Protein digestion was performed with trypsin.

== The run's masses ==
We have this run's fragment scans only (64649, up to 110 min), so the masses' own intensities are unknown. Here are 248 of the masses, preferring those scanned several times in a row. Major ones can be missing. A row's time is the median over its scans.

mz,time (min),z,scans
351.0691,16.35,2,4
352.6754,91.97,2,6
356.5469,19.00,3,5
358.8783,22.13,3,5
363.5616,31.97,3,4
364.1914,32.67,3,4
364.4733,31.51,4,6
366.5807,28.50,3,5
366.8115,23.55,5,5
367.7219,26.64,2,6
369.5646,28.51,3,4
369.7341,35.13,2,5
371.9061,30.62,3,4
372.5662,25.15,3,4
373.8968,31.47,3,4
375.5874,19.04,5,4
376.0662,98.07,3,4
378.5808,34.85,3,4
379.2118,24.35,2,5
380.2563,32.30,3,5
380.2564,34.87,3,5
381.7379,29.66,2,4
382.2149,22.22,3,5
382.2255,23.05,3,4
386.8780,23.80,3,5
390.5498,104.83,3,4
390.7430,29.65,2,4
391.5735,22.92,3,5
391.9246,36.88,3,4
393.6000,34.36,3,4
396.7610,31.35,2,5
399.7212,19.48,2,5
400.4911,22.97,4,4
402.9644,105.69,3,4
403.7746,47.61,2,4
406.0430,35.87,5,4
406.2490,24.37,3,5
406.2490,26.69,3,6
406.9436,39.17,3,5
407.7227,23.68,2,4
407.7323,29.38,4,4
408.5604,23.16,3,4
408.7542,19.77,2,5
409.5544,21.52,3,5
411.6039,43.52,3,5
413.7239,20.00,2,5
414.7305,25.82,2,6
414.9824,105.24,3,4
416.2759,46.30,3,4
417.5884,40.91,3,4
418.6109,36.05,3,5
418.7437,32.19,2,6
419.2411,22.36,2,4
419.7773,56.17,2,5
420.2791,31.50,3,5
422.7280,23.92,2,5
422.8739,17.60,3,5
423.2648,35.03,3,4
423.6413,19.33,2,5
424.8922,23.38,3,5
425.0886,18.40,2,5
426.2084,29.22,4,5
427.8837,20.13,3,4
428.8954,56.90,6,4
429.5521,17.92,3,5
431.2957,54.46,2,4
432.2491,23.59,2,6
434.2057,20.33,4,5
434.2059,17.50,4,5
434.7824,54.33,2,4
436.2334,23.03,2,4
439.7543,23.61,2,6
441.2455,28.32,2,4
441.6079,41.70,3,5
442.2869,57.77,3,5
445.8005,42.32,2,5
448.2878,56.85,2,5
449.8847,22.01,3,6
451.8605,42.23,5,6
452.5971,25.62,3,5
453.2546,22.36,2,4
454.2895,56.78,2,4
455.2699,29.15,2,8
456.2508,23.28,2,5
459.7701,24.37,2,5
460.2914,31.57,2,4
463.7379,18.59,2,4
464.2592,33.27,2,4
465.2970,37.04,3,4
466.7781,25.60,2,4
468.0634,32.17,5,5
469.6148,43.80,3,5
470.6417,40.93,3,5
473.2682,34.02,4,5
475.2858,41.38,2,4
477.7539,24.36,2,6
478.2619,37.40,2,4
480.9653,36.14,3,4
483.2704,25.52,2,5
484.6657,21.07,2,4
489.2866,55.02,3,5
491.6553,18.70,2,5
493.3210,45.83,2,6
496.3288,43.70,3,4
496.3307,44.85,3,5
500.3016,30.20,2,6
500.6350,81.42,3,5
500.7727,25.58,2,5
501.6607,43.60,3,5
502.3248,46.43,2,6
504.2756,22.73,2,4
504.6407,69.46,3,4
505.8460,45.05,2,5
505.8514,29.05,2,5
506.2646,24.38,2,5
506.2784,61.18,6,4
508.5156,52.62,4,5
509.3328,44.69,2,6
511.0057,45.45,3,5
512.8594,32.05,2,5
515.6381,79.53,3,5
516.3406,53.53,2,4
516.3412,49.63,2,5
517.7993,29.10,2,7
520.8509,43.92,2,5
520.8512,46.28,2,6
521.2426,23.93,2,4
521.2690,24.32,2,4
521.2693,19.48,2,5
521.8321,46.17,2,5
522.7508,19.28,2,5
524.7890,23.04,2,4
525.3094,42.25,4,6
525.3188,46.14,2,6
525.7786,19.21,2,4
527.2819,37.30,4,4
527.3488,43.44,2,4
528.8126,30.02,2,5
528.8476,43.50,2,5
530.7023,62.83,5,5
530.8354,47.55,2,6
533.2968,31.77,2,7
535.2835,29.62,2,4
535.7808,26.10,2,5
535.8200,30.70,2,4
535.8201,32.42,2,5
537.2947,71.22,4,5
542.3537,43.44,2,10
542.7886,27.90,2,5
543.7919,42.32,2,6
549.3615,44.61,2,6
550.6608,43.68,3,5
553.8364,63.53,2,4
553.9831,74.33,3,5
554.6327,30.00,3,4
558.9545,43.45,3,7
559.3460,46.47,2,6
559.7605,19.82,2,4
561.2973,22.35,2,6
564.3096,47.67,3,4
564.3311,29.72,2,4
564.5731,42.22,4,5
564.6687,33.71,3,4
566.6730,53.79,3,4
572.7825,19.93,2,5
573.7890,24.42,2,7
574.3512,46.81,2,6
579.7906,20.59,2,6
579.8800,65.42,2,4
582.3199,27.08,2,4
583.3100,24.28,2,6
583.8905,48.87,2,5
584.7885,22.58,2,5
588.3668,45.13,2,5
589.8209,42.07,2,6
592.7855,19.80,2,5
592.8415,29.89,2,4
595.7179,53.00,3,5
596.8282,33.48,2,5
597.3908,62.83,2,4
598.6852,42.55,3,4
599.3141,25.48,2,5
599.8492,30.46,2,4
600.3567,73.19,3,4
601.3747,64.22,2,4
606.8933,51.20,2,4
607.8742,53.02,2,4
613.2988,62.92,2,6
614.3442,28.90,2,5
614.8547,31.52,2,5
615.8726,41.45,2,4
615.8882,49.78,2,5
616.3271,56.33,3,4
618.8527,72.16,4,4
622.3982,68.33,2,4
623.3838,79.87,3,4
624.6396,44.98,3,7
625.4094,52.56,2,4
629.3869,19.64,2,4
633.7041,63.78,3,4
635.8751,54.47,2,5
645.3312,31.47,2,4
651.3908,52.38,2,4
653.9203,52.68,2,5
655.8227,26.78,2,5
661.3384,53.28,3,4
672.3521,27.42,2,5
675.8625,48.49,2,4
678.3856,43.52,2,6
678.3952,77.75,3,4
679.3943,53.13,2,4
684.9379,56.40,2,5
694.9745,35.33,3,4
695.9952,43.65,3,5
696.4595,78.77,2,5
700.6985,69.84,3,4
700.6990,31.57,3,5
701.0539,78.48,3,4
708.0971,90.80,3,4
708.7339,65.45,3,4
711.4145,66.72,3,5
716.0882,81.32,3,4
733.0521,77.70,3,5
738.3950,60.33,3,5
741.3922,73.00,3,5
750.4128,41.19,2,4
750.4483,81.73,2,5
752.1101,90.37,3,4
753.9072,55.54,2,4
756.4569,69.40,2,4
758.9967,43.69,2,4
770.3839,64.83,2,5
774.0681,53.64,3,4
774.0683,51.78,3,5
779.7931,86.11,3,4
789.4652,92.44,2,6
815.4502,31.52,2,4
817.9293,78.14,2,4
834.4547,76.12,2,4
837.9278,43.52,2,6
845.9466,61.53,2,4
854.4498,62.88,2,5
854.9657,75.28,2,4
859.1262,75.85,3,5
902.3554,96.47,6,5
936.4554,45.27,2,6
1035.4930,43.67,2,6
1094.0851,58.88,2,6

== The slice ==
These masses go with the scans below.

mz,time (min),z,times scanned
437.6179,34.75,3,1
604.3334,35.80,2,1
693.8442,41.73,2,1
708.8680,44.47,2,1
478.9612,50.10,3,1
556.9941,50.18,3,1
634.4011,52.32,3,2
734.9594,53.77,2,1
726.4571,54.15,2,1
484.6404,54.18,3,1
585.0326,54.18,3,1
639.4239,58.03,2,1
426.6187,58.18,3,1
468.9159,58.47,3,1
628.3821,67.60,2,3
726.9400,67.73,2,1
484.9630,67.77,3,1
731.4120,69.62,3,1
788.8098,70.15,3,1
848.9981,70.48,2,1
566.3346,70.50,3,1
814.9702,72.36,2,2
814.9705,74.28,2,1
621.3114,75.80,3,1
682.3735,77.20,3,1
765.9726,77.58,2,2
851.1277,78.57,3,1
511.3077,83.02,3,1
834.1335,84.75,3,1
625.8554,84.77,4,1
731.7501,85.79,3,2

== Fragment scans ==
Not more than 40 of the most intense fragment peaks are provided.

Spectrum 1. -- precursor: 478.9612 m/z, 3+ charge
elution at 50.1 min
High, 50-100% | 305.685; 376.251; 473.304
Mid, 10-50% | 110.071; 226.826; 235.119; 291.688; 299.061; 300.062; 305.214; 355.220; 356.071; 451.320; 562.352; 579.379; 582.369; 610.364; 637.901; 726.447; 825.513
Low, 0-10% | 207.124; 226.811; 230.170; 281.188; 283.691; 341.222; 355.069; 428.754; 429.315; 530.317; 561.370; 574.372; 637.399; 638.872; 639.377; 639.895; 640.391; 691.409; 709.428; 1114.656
Assigned peaks: y(1) at 451.320 | y(2) at 579.379 | y(3) at 726.447 | y(4) at 825.513 | y(6)^2+ at 530.317 | b(1) at 376.251 | b(2) at 473.304 | b(3) at 610.364 | b(3)^2+ at 305.685 | b(4) at 709.428 | b(4)^2+ at 355.220 | b(5)^2+ at 428.754 | y(2)-H2O at 561.370 | y(2)-NH3 at 562.352 | a(3) at 582.369 | internal PH-CO at 207.124 | internal PH at 235.119 | Imm-H at 110.071 | intact tag at 305.214
Candidates, best first:
1) [TMTpro]-APHVFQK[TMTpro], very strong

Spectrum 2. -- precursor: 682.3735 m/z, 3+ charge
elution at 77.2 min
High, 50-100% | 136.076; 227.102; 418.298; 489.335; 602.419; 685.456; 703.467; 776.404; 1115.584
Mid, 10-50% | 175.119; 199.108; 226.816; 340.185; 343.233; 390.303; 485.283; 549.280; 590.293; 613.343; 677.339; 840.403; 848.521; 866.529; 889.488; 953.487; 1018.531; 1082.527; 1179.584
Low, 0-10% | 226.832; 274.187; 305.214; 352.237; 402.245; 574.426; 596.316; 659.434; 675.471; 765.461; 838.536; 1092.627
Assigned peaks: y(1) at 175.119 | y(2) at 274.187 | y(3) at 402.245 | y(4) at 549.280 | y(5) at 677.339 | y(6) at 840.403 | y(7) at 953.487 | y(8) at 1082.527 | y(9) at 1179.584 | y(9)^2+ at 590.293 | b(1) at 418.298 | b(2) at 489.335 | b(3) at 602.419 | b(4) at 703.467 | b(5) at 866.529 | b(7) at 1092.627 | y(4)-CH4SO at 485.283 | y(5)-CH4SO at 613.343 | y(6)-CH4SO at 776.404 | y(7)-CH4SO at 889.488 | y(8)-CH4SO at 1018.531 | y(9)-CH4SO at 1115.584 | b(4)-H2O at 685.456 | b(5)-H2O at 848.521 | a(1) at 390.303 | a(3) at 574.426 | a(4) at 675.471 | a(5) at 838.536 | internal PE-CO at 199.108 | internal PE at 227.102 | internal PEI at 340.185 | Imm-Y at 136.076 | intact tag at 305.214
Candidates, best first:
1) [TMTpro]-LAITYPEIYQM[Oxidation]QVR, very strong

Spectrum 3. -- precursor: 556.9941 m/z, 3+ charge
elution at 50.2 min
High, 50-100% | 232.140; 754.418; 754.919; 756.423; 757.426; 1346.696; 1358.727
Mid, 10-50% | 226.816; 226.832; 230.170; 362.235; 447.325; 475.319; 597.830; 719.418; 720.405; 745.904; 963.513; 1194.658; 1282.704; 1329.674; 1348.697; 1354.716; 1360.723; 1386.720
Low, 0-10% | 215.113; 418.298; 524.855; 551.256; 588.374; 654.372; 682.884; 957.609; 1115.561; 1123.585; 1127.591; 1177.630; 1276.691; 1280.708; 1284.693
Assigned peaks: y(2) at 232.140 | y(5) at 551.256 | y(8) at 1194.658 | y(8)^2+ at 597.830 | y(9)^2+ at 654.372 | b(1) at 362.235 | b(2) at 475.319 | b(6)^2+ at 588.374 | b(8)^2+ at 719.418 | y(2)-NH3 at 215.113 | y(8)-NH3 at 1177.630 | a(2) at 447.325
Candidates, best first:
1) [TMTpro]-GLPNK[TMTpro]GFDGR, very strong

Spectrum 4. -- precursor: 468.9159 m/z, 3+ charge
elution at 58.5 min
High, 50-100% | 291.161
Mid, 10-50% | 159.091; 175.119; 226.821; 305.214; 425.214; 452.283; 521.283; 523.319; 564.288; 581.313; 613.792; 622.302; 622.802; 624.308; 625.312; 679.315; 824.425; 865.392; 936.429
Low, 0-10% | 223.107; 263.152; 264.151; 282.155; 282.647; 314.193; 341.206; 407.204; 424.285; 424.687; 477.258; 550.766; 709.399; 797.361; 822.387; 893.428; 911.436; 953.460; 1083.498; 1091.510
Assigned peaks: y(1) at 175.119 | y(4) at 581.313 | y(4)^2+ at 291.161 | y(7) at 953.460 | b(1) at 452.283 | b(2) at 523.319 | b(3) at 709.399 | b(4) at 824.425 | y(2)-NH3 at 314.193 | y(3)-NH3 at 477.258 | y(4)-NH3 at 564.288 | y(4)-H2O^2+ at 282.155 | y(4)-NH3^2+ at 282.647 | y(5)-NH3 at 679.315 | y(6)-NH3 at 865.392 | y(7)-NH3 at 936.429 | a(1) at 424.285 | internal SYR at 407.204 | Imm-W at 159.091 | intact tag at 305.214
Candidates, best first:
1) [TMTpro]-FAWDSYRR, very strong

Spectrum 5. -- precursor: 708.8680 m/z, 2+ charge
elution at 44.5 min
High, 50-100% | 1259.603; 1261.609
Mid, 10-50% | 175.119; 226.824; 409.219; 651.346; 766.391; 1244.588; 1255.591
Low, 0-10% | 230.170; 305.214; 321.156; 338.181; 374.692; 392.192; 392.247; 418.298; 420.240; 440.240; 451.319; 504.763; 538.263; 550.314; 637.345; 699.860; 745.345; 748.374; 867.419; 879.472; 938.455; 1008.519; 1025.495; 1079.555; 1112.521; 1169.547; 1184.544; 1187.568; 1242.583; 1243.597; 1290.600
Assigned peaks: y(1) at 175.119 | y(2) at 338.181 | y(3) at 409.219 | y(4) at 538.263 | y(5) at 651.346 | y(7) at 867.419 | y(8) at 938.455 | y(9) at 1025.495 | b(1) at 392.247 | b(3) at 550.314 | b(4) at 637.345 | b(5) at 766.391 | b(6) at 879.472 | b(7) at 1008.519 | b(8) at 1079.555 | y(2)-NH3 at 321.156 | y(3)-NH3 at 392.192 | b(5)-H2O at 748.374 | prec-H2O^2+ at 699.860 | intact tag at 305.214
Candidates, best first:
1) [TMTpro]-SSASEIEAYR, very strong

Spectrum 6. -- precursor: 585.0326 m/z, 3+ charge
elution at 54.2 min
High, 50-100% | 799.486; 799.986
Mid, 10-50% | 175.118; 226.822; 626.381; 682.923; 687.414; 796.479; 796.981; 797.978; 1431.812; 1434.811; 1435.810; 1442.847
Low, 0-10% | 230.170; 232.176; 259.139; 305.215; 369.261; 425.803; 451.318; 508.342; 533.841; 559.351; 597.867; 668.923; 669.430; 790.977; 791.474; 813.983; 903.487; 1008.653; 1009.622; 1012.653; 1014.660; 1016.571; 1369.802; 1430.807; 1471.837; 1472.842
Assigned peaks: y(1) at 175.118 | y(5) at 559.351 | y(6) at 687.414 | y(8) at 903.487 | y(9) at 1016.571 | b(1)^2+ at 369.261 | b(2)^2+ at 425.803 | b(4)^2+ at 533.841 | b(5)^2+ at 597.867 | b(6)^2+ at 626.381 | b(7)^2+ at 682.923 | y(2)-NH3 at 259.139 | intact tag at 305.215
Candidates, best first:
1) [TMTpro]-K[TMTpro]LSEQGLITR, very strong

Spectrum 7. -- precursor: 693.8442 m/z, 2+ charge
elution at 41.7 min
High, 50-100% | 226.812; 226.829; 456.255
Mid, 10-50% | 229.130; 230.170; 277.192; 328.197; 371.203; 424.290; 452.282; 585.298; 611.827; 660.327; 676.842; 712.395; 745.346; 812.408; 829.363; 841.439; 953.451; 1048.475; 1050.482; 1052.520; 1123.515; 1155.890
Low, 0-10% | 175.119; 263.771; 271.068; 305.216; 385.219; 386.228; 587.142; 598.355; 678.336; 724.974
Assigned peaks: no assignments
Candidates, best first: unidentified

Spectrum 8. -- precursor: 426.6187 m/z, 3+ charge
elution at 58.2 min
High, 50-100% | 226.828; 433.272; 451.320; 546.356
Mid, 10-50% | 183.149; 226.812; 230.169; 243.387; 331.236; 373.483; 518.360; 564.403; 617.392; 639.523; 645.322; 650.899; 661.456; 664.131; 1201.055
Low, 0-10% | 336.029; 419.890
Assigned peaks: y(1) at 451.320 | y(2) at 564.403 | y(3) at 661.456 | y(3)^2+ at 331.236 | b(2) at 433.272 | b(3) at 546.356 | b(4) at 617.392 | a(3) at 518.360
Candidates, best first:
1) [TMTpro]-AGIAPIK[TMTpro], very strong

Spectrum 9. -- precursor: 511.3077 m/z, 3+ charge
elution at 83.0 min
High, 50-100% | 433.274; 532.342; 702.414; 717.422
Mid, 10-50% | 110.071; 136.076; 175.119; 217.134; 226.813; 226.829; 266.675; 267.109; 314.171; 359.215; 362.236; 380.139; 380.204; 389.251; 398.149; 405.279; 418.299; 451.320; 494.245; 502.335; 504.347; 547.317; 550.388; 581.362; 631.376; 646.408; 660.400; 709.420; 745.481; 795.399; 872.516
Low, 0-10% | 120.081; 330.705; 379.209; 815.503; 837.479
Assigned peaks: y(1) at 175.119 | y(3) at 389.251 | y(4) at 502.335 | y(5) at 631.376 | y(6) at 702.414 | y(7) at 815.503 | y(8) at 872.516 | b(1) at 362.236 | b(2) at 433.274 | b(3) at 532.342 | b(4) at 660.400 | b(5) at 717.422 | a(2) at 405.279 | a(3) at 504.347 | internal IAE at 314.171
Candidates, best first:
1) [TMTpro]-GAVQGIAELITR, very strong

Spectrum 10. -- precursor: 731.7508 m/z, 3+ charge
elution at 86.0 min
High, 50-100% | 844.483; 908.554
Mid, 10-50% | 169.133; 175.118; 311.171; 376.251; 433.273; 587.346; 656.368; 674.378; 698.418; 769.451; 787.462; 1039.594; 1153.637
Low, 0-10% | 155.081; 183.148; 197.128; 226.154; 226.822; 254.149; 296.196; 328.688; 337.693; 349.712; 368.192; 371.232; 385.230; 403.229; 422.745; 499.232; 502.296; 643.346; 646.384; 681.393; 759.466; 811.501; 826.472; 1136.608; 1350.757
Assigned peaks: y(1) at 175.118 | y(3) at 403.229 | y(4) at 502.296 | y(6) at 698.418 | y(6)^2+ at 349.712 | y(7) at 811.501 | y(8) at 908.554 | y(9) at 1039.594 | y(10) at 1153.637 | b(1) at 376.251 | b(2) at 433.273 | b(4) at 587.346 | b(5) at 674.378 | b(6) at 787.462 | b(7) at 844.483 | y(6)-NH3 at 681.393 | y(10)-NH3 at 1136.608 | b(5)-H2O at 656.368 | b(6)-H2O at 769.451 | b(7)-H2O at 826.472 | a(5) at 646.384 | a(6) at 759.466 | internal GP at 155.081 | internal PV-CO at 169.133 | internal PV at 197.128 | internal GPV at 254.149 | internal PVV at 296.196 | internal PVN at 311.171 | internal GPVN at 368.192
Candidates, best first:
1) [TMTpro]-AGPGSLGPVNMPIPVVIDR, very strong

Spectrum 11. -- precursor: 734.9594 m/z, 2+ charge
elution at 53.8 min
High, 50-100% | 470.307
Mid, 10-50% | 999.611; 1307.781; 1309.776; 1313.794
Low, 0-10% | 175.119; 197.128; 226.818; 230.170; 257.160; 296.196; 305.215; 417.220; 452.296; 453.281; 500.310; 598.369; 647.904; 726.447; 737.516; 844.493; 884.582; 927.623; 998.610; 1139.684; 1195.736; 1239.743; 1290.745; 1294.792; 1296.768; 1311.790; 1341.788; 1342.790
Assigned peaks: y(1) at 175.119 | y(4) at 470.307 | b(1) at 737.516 | b(2) at 884.582 | b(3) at 999.611 | b(5) at 1195.736 | b(5)^2+ at 598.369 | b(6) at 1294.792 | b(6)^2+ at 647.904 | y(2)-NH3 at 257.160 | y(4)-H2O at 452.296 | y(4)-NH3 at 453.281 | prec-NH3^2+ at 726.447 | internal PV at 197.128 | internal PVV at 296.196 | intact tag at 305.215
Candidates, best first:
1) [TMTpro]-K[TMTpro]FDPVVR, very strong

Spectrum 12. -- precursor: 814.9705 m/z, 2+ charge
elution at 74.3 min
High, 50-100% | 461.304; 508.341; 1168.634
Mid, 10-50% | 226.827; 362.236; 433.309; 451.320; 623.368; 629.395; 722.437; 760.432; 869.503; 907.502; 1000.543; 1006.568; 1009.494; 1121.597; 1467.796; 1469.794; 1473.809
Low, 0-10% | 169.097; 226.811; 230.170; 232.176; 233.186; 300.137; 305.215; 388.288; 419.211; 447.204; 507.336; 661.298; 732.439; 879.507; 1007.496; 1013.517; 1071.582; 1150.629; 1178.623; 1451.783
Assigned peaks: y(1) at 451.320 | y(2) at 508.341 | y(3) at 623.368 | b(1) at 362.236 | b(6) at 1006.568 | b(7) at 1121.597 | b(8) at 1178.623 | y(1)-H2O at 433.309 | intact tag at 305.215
Candidates, best first:
1) [TMTpro]-GLM[Oxidation]LDRDGK[TMTpro], strong

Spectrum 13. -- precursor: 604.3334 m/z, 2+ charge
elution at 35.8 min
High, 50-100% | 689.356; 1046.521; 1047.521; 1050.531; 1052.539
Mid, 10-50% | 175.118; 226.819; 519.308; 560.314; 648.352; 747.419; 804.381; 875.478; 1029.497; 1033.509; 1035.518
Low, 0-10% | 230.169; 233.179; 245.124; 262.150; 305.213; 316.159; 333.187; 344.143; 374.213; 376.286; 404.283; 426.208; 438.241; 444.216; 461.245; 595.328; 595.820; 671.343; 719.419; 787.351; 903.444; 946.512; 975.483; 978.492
Assigned peaks: y(1) at 175.118 | y(2) at 262.150 | y(3) at 333.187 | y(4) at 461.245 | y(5) at 560.314 | y(6) at 689.356 | y(7) at 804.381 | b(1) at 404.283 | b(2) at 519.308 | b(3) at 648.352 | b(4) at 747.419 | b(5) at 875.478 | b(6) at 946.512 | y(2)-NH3 at 245.124 | y(3)-NH3 at 316.159 | y(4)-NH3 at 444.216 | y(6)-H2O at 671.343 | y(7)-NH3 at 787.351 | a(1) at 376.286 | a(4) at 719.419 | prec-H2O^2+ at 595.328 | prec-NH3^2+ at 595.820 | internal DEV at 344.143 | intact tag at 305.213
Candidates, best first:
1) [TMTpro]-VDEVQASR, very strong

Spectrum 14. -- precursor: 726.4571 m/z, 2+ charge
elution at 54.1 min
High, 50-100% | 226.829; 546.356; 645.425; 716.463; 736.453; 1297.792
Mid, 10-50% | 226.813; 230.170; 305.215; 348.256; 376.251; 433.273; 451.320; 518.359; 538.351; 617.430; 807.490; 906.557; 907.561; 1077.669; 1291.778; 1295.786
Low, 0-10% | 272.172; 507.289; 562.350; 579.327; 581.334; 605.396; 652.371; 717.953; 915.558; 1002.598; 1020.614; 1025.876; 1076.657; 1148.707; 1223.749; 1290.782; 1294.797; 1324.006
Assigned peaks: y(1) at 451.320 | y(2) at 538.351 | y(4) at 736.453 | y(5) at 807.490 | y(6) at 906.557 | y(8) at 1076.657 | b(1) at 376.251 | b(2) at 433.273 | b(3) at 546.356 | b(4) at 645.425 | b(5) at 716.463 | a(1) at 348.256 | a(3) at 518.359 | a(4) at 617.430 | intact tag at 305.215 | y(6) isotope at 907.561
Candidates, best first:
1) [TMTpro]-AGLVAPTSK[TMTpro], very strong

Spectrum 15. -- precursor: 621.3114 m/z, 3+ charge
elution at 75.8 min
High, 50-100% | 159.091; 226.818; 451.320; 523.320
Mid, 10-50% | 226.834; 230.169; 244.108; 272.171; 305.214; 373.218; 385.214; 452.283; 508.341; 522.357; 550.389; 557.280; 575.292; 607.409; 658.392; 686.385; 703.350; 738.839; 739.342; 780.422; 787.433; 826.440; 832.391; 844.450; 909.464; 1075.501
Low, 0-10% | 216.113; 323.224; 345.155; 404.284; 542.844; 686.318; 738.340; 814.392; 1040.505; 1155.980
Assigned peaks: y(2) at 272.171 | y(3) at 373.218 | y(4) at 575.292 | y(5) at 703.350 | y(6) at 832.391 | y(8) at 1075.501 | b(1) at 452.283 | b(2) at 523.320 | b(3) at 686.385 | b(4) at 787.433 | b(5) at 844.450 | y(4)-H2O at 557.280 | y(5)-NH3 at 686.318 | y(6)-H2O at 814.392 | b(5)-H2O at 826.440 | a(3) at 658.392 | internal GW-CO at 216.113 | internal GW at 244.108 | internal TGW at 345.155 | Imm-W at 159.091 | intact tag at 305.214
Candidates, best first:
1) [TMTpro]-FAYTGWEQW[Oxidation]TPR, strong

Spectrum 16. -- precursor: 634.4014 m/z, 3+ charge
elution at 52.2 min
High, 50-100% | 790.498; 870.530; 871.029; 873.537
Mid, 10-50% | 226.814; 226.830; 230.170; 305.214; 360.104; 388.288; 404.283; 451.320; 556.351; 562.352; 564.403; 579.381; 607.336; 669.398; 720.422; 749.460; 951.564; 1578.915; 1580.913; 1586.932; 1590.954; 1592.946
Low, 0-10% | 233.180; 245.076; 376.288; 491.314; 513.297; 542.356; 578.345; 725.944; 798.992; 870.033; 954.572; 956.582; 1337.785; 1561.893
Assigned peaks: y(1) at 451.320 | y(2) at 564.403 | y(4) at 790.498 | y(8)^2+ at 749.460 | b(1) at 404.283 | b(2) at 491.314 | b(3) at 578.345 | b(5)^2+ at 556.351 | b(7) at 1337.785 | b(7)^2+ at 669.398 | b(8)^2+ at 725.944 | a(1) at 376.288 | intact tag at 305.214
Candidates, best first:
1) [TMTpro]-VSSTK[TMTpro]PELK[TMTpro], very strong

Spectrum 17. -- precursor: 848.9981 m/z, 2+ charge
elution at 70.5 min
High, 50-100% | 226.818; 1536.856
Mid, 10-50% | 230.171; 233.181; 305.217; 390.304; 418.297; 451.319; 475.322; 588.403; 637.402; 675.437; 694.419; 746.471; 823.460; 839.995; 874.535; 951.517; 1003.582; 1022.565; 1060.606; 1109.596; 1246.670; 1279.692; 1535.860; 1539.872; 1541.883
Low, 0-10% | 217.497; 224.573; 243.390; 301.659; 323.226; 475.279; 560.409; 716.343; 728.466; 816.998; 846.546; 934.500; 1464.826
Assigned peaks: y(1) at 451.319 | y(2) at 637.402 | y(3) at 694.419 | y(4) at 823.460 | y(5) at 951.517 | y(6) at 1022.565 | y(7) at 1109.596 | y(9) at 1279.692 | b(1) at 418.297 | b(2) at 475.322 | b(3) at 588.403 | b(4) at 675.437 | b(5) at 746.471 | b(6) at 874.535 | b(7) at 1003.582 | b(8) at 1060.606 | b(9) at 1246.670 | y(5)-NH3 at 934.500 | b(5)-H2O at 728.466 | a(1) at 390.304 | a(3) at 560.409 | prec-H2O^2+ at 839.995 | intact tag at 305.217
Candidates, best first:
1) [TMTpro]-LGLSAQEGWK[TMTpro], very strong

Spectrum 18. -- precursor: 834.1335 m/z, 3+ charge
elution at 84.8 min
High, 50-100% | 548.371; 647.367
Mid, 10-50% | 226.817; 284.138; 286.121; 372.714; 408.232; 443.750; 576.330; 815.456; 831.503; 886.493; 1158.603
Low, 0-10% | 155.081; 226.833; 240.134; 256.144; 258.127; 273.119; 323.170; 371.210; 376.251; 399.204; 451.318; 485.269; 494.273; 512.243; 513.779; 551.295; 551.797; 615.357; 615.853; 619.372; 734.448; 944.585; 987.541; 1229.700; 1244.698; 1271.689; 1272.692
Assigned peaks: y(1) at 451.318 | y(2) at 548.371 | y(3) at 734.448 | y(4) at 831.503 | y(5) at 944.585 | y(8) at 1229.700 | y(8)^2+ at 615.357 | b(1) at 376.251 | b(3) at 576.330 | b(4) at 647.367 | b(6) at 815.456 | b(7) at 886.493 | b(8) at 987.541 | b(11) at 1158.603 | b(12) at 1271.689 | a(4) at 619.372 | internal PG at 155.081 | internal AAP at 240.134 | internal PW-CO at 256.144 | internal TGGG at 273.119 | internal PW at 284.138 | internal PGM at 286.121 | internal IPGM at 399.204 | internal LPWP at 494.273 | b(12) isotope at 1272.692
Candidates, best first:
1) [TMTpro]-AEAAPAATGGGIPGMLPWPK[TMTpro], very strong

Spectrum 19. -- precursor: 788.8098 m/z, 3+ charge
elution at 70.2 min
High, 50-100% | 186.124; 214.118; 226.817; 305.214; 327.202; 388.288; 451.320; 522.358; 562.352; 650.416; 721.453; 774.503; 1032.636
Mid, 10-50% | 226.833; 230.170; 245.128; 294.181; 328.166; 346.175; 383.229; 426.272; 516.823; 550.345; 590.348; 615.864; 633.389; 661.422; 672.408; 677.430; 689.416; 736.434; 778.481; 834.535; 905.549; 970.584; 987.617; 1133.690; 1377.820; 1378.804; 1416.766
Assigned peaks: y(1) at 451.320 | y(2) at 522.358 | y(3) at 650.416 | y(4) at 721.453 | y(5) at 834.535 | y(7) at 1032.636 | y(7)^2+ at 516.823 | y(8) at 1133.690 | y(10) at 1377.820 | y(10)^2+ at 689.416 | y(11)^2+ at 905.549 | b(2) at 214.118 | b(3) at 327.202 | b(4) at 426.272 | b(6) at 987.617 | y(3)-NH3 at 633.389 | b(6)-NH3 at 970.584 | a(2) at 186.124 | internal PF at 245.128 | internal PFT-H2O at 328.166 | internal PFT at 346.175 | internal PTLA at 383.229 | internal EK[TMTpro] at 562.352 | internal VEK[TMTpro] at 661.422 | internal K[TMTpro]PF at 677.430 | internal LVEK[TMTpro] at 774.503 | internal K[TMTpro]PFT at 778.481 | intact tag at 305.214
Candidates, best first:
1) NVLVEK[TMTpro]PFTPTLAQAK[TMTpro], very strong

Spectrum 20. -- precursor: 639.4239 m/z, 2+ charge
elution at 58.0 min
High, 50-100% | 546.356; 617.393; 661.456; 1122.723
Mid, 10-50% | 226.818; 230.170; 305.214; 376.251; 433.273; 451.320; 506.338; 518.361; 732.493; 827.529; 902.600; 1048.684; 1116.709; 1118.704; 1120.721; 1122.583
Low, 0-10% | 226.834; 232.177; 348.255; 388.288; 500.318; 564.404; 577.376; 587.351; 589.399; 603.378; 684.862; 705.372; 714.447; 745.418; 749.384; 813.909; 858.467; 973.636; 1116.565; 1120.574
Same neutral mass as scan 8, in a different charge state and at about the same time. The peaks in common include that scan's b(2), b(3), b(4), y(1), y(2) and y(3).
Assigned peaks: y(1) at 451.320 | y(2) at 564.404 | y(3) at 661.456 | y(4) at 732.493 | y(6) at 902.600 | b(1) at 376.251 | b(2) at 433.273 | b(3) at 546.356 | b(4) at 617.393 | b(5) at 714.447 | b(6) at 827.529 | a(1) at 348.255 | a(3) at 518.361 | a(4) at 589.399 | intact tag at 305.214
Candidates, best first:
1) [TMTpro]-AGIAPIK[TMTpro], very strong

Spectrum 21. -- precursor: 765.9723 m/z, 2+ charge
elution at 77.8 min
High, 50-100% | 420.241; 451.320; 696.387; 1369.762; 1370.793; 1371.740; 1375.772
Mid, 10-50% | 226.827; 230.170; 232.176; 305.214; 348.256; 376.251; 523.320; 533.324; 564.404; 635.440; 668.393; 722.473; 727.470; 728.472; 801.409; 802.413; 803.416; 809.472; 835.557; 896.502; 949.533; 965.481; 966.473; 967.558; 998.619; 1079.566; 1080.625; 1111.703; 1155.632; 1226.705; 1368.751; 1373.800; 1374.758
Assigned peaks: y(1) at 451.320 | y(2) at 564.404 | y(3) at 635.440 | y(4) at 722.473 | y(5) at 835.557 | y(6) at 998.619 | y(7) at 1111.703 | b(1) at 420.241 | b(2) at 533.324 | b(3) at 696.387 | b(4) at 809.472 | b(5) at 896.502 | b(7) at 1080.625 | b(6)-H2O at 949.533 | a(3) at 668.393 | intact tag at 305.214
Candidates, best first:
1) [TMTpro]-DLYLSALK[TMTpro], very strong

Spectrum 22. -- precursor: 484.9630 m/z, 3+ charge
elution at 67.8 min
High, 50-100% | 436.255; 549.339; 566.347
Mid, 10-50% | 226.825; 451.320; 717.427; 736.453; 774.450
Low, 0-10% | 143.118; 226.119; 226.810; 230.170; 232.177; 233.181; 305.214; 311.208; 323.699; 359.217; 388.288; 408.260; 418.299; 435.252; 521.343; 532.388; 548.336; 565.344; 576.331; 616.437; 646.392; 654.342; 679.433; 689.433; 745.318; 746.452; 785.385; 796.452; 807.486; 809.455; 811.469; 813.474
Assigned peaks: y(1) at 451.320 | y(2) at 566.347 | y(3) at 679.433 | y(4) at 736.453 | y(5) at 807.486 | b(1) at 436.255 | b(2) at 549.339 | b(3) at 646.392 | b(4) at 717.427 | b(5) at 774.450 | y(2)-H2O at 548.336 | a(1) at 408.260 | a(2) at 521.343 | a(4) at 689.433 | a(5) at 746.452 | internal PAG at 226.119 | intact tag at 305.214
Candidates, best first:
1) [TMTpro]-MLPAGIDK[TMTpro], very strong

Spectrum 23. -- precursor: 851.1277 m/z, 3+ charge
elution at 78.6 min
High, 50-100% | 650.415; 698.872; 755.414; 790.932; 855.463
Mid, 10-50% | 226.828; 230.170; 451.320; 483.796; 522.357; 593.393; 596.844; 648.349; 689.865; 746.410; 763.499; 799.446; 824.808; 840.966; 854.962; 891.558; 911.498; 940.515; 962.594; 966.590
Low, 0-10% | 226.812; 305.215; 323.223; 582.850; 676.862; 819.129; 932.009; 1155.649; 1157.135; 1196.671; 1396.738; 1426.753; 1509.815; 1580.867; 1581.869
Assigned peaks: no assignments
Candidates, best first: unassigned

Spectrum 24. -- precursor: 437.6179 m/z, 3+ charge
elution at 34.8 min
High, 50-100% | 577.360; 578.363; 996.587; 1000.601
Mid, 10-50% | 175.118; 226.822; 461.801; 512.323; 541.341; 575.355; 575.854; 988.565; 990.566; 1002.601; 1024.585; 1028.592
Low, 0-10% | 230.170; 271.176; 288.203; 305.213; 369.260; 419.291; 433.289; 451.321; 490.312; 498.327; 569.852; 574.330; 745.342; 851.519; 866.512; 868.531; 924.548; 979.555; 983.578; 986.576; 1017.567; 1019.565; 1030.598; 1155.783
Assigned peaks: y(1) at 175.118 | y(2) at 288.203 | y(6) at 574.330 | b(1)^2+ at 369.260 | b(3)^2+ at 433.289 | b(4)^2+ at 461.801 | b(5)^2+ at 512.323 | y(2)-NH3 at 271.176 | intact tag at 305.213
Candidates, best first:
1) [TMTpro]-K[TMTpro]GAGTLR, strong

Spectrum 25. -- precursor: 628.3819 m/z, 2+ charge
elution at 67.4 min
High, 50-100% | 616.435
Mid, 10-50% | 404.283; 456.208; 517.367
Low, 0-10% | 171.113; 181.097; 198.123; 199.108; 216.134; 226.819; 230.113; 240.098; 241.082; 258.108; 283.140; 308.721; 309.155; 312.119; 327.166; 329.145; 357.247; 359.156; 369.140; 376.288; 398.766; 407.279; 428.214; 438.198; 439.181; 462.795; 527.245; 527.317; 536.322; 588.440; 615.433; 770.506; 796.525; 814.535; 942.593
Assigned peaks: no assignments
Candidates, best first: no peptide assigned

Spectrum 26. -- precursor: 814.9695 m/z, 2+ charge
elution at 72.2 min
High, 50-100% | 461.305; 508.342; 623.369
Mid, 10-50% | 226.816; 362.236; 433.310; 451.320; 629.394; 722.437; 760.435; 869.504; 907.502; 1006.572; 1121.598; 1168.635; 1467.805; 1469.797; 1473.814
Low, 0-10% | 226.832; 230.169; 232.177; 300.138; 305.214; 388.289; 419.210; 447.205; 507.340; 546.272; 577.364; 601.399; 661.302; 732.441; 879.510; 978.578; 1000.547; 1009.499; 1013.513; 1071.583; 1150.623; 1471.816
Same precursor as scan 12, but 2 min earlier. Recurring here: scan 12's b(1), b(6), b(7), y(1), y(2) and y(3).
Assigned peaks: y(1) at 451.320 | y(2) at 508.342 | y(3) at 623.369 | b(1) at 362.236 | b(6) at 1006.572 | b(7) at 1121.598 | y(1)-H2O at 433.310 | a(6) at 978.578 | intact tag at 305.214
Candidates, best first:
1) [TMTpro]-GLM[Oxidation]LDRDGK[TMTpro], moderate
2) [TMTpro]-GLM[Oxidation]LRDDGK[TMTpro], very weak
Two adjacent residues could be the other way round.

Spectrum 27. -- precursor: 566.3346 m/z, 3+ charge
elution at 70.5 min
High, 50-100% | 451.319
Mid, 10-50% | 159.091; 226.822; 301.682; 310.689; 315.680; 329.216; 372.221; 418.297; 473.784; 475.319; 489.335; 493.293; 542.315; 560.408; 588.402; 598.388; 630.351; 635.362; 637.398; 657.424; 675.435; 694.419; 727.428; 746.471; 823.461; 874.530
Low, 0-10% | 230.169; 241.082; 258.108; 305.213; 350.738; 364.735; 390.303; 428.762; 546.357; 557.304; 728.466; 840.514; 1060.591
The same neutral mass as scan 17, in a different charge state and at about the same time. Shared peaks include scan 17's b(4), b(5), b(6), b(8), y(1), y(2), y(3) and y(4).
Assigned peaks: y(1) at 451.319 | y(2) at 637.398 | y(3) at 694.419 | y(4) at 823.461 | b(1) at 418.297 | b(2) at 475.319 | b(3) at 588.402 | b(4) at 675.435 | b(5) at 746.471 | b(6) at 874.530 | b(8) at 1060.591 | y(2)-NH3^2+ at 310.689 | b(4)-H2O at 657.424 | b(5)-H2O at 728.466 | a(1) at 390.303 | a(3) at 560.408 | internal QE at 258.108 | Imm-W at 159.091 | intact tag at 305.213
Candidates, best first:
1) [TMTpro]-LGLSAQEGWK[TMTpro], very strong

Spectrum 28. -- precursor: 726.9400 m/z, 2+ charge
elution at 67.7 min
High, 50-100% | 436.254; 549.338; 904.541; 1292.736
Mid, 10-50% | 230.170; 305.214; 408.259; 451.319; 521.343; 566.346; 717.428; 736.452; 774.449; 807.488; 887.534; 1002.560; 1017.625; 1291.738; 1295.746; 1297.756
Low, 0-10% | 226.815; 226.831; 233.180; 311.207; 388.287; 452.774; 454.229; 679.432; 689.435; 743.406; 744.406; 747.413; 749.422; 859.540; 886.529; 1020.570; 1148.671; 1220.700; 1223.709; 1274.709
Same neutral mass as scan 22, at another charge and at about the same time. Shared peaks include that scan's b(2), b(4), b(5), y(1), y(2), y(3), y(4) and y(5).
Assigned peaks: y(1) at 451.319 | y(2) at 566.346 | y(3) at 679.432 | y(4) at 736.452 | y(5) at 807.488 | y(6) at 904.541 | y(6)^2+ at 452.774 | y(7) at 1017.625 | b(1) at 436.254 | b(2) at 549.338 | b(4) at 717.428 | b(5) at 774.449 | b(6) at 887.534 | b(7) at 1002.560 | y(6)-H2O at 886.529 | a(1) at 408.259 | a(2) at 521.343 | a(4) at 689.435 | a(6) at 859.540 | internal PAGID at 454.229 | intact tag at 305.214
Candidates, best first:
1) [TMTpro]-MLPAGIDK[TMTpro], very strong

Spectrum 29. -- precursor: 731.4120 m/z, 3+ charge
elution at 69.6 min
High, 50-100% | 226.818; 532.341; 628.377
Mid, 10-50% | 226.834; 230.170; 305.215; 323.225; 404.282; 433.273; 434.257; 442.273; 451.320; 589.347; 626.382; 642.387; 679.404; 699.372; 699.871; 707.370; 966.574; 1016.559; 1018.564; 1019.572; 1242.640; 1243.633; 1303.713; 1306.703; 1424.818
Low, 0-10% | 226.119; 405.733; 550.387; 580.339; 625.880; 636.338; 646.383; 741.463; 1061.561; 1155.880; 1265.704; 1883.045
Assigned peaks: y(6) at 628.377 | y(7) at 741.463 | y(9) at 966.574 | y(12) at 1265.704 | b(1) at 442.273 | b(3) at 642.387 | b(4)-H2O^2+ at 405.733 | intact tag at 305.215
Candidates, best first:
1) [TMTpro]-HLSWVGQNPQLPAATLR, strong

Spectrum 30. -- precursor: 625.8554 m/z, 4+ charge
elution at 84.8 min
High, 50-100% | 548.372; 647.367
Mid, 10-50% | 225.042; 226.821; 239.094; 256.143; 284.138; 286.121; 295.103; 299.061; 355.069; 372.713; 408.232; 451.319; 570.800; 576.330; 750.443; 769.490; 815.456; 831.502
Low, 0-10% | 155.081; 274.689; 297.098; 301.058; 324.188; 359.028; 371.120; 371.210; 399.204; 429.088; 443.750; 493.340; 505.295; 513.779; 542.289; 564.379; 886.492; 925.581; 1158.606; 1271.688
Same neutral mass as scan 18, at another charge and at about the same time. Shared peaks include scan 18's b(4), b(6), b(7), b(11), b(12), y(1), y(2) and y(4).
Assigned peaks: y(1) at 451.319 | y(2) at 548.372 | y(2)^2+ at 274.689 | y(4) at 831.502 | b(2) at 505.295 | b(3) at 576.330 | b(4) at 647.367 | b(6) at 815.456 | b(7) at 886.492 | b(11) at 1158.606 | b(12) at 1271.688 | internal PG at 155.081 | internal PW-CO at 256.143 | internal PW at 284.138 | internal PGM at 286.121 | internal IPGM at 399.204
Candidates, best first:
1) [TMTpro]-AEAAPAATGGGIPGMLPWPK[TMTpro], strong

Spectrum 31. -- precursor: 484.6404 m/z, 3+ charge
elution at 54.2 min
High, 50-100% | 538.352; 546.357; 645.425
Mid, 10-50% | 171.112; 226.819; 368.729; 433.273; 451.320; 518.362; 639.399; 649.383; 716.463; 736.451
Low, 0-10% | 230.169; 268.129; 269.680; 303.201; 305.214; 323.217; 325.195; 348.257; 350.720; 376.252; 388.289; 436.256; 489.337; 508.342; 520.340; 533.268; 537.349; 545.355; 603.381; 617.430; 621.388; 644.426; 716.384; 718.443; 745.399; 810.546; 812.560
The same neutral mass as scan 14, at another charge and at about the same time. The peaks in common include that scan's b(1), b(2), b(3), b(4), b(5), y(1), y(2) and y(4).
Assigned peaks: y(1) at 451.320 | y(2) at 538.352 | y(2)^2+ at 269.680 | y(3) at 639.399 | y(4) at 736.451 | y(4)^2+ at 368.729 | b(1) at 376.252 | b(2) at 433.273 | b(3) at 546.357 | b(4) at 645.425 | b(5) at 716.463 | y(2)-H2O at 520.340 | y(3)-H2O at 621.388 | y(4)-H2O at 718.443 | a(1) at 348.257 | a(3) at 518.362 | a(4) at 617.430 | internal GL at 171.112 | intact tag at 305.214
Candidates, best first:
1) [TMTpro]-AGLVAPTSK[TMTpro], very strong

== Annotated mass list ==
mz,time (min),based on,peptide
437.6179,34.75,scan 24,[TMTpro]-K[TMTpro]GAGTLR
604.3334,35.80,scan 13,[TMTpro]-VDEVQASR
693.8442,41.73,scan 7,unknown
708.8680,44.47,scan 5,[TMTpro]-SSASEIEAYR
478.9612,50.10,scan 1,[TMTpro]-APHVFQK[TMTpro]
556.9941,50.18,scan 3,[TMTpro]-GLPNK[TMTpro]GFDGR
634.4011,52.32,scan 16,[TMTpro]-VSSTK[TMTpro]PELK[TMTpro]
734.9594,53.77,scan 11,[TMTpro]-K[TMTpro]FDPVVR
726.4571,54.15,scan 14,[TMTpro]-AGLVAPTSK[TMTpro]
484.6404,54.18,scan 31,[TMTpro]-AGLVAPTSK[TMTpro]
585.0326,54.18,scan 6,[TMTpro]-K[TMTpro]LSEQGLITR
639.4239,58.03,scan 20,[TMTpro]-AGIAPIK[TMTpro]
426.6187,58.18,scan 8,[TMTpro]-AGIAPIK[TMTpro]
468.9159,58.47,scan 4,[TMTpro]-FAWDSYRR
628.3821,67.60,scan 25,unknown
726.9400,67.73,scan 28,[TMTpro]-MLPAGIDK[TMTpro]
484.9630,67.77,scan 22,[TMTpro]-MLPAGIDK[TMTpro]
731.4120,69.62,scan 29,[TMTpro]-HLSWVGQNPQLPAATLR
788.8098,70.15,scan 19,NVLVEK[TMTpro]PFTPTLAQAK[TMTpro]
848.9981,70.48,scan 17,[TMTpro]-LGLSAQEGWK[TMTpro]
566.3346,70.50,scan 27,[TMTpro]-LGLSAQEGWK[TMTpro]
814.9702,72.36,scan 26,[TMTpro]-GLM[Oxidation]LDRDGK[TMTpro] (uncertain)
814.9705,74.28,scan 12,[TMTpro]-GLM[Oxidation]LDRDGK[TMTpro]
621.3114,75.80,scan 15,[TMTpro]-FAYTGWEQW[Oxidation]TPR
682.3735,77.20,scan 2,[TMTpro]-LAITYPEIYQM[Oxidation]QVR
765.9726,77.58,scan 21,[TMTpro]-DLYLSALK[TMTpro]
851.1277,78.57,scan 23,unknown
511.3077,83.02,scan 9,[TMTpro]-GAVQGIAELITR
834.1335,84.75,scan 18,[TMTpro]-AEAAPAATGGGIPGMLPWPK[TMTpro]
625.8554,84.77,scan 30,[TMTpro]-AEAAPAATGGGIPGMLPWPK[TMTpro]
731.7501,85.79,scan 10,[TMTpro]-AGPGSLGPVNMPIPVVIDR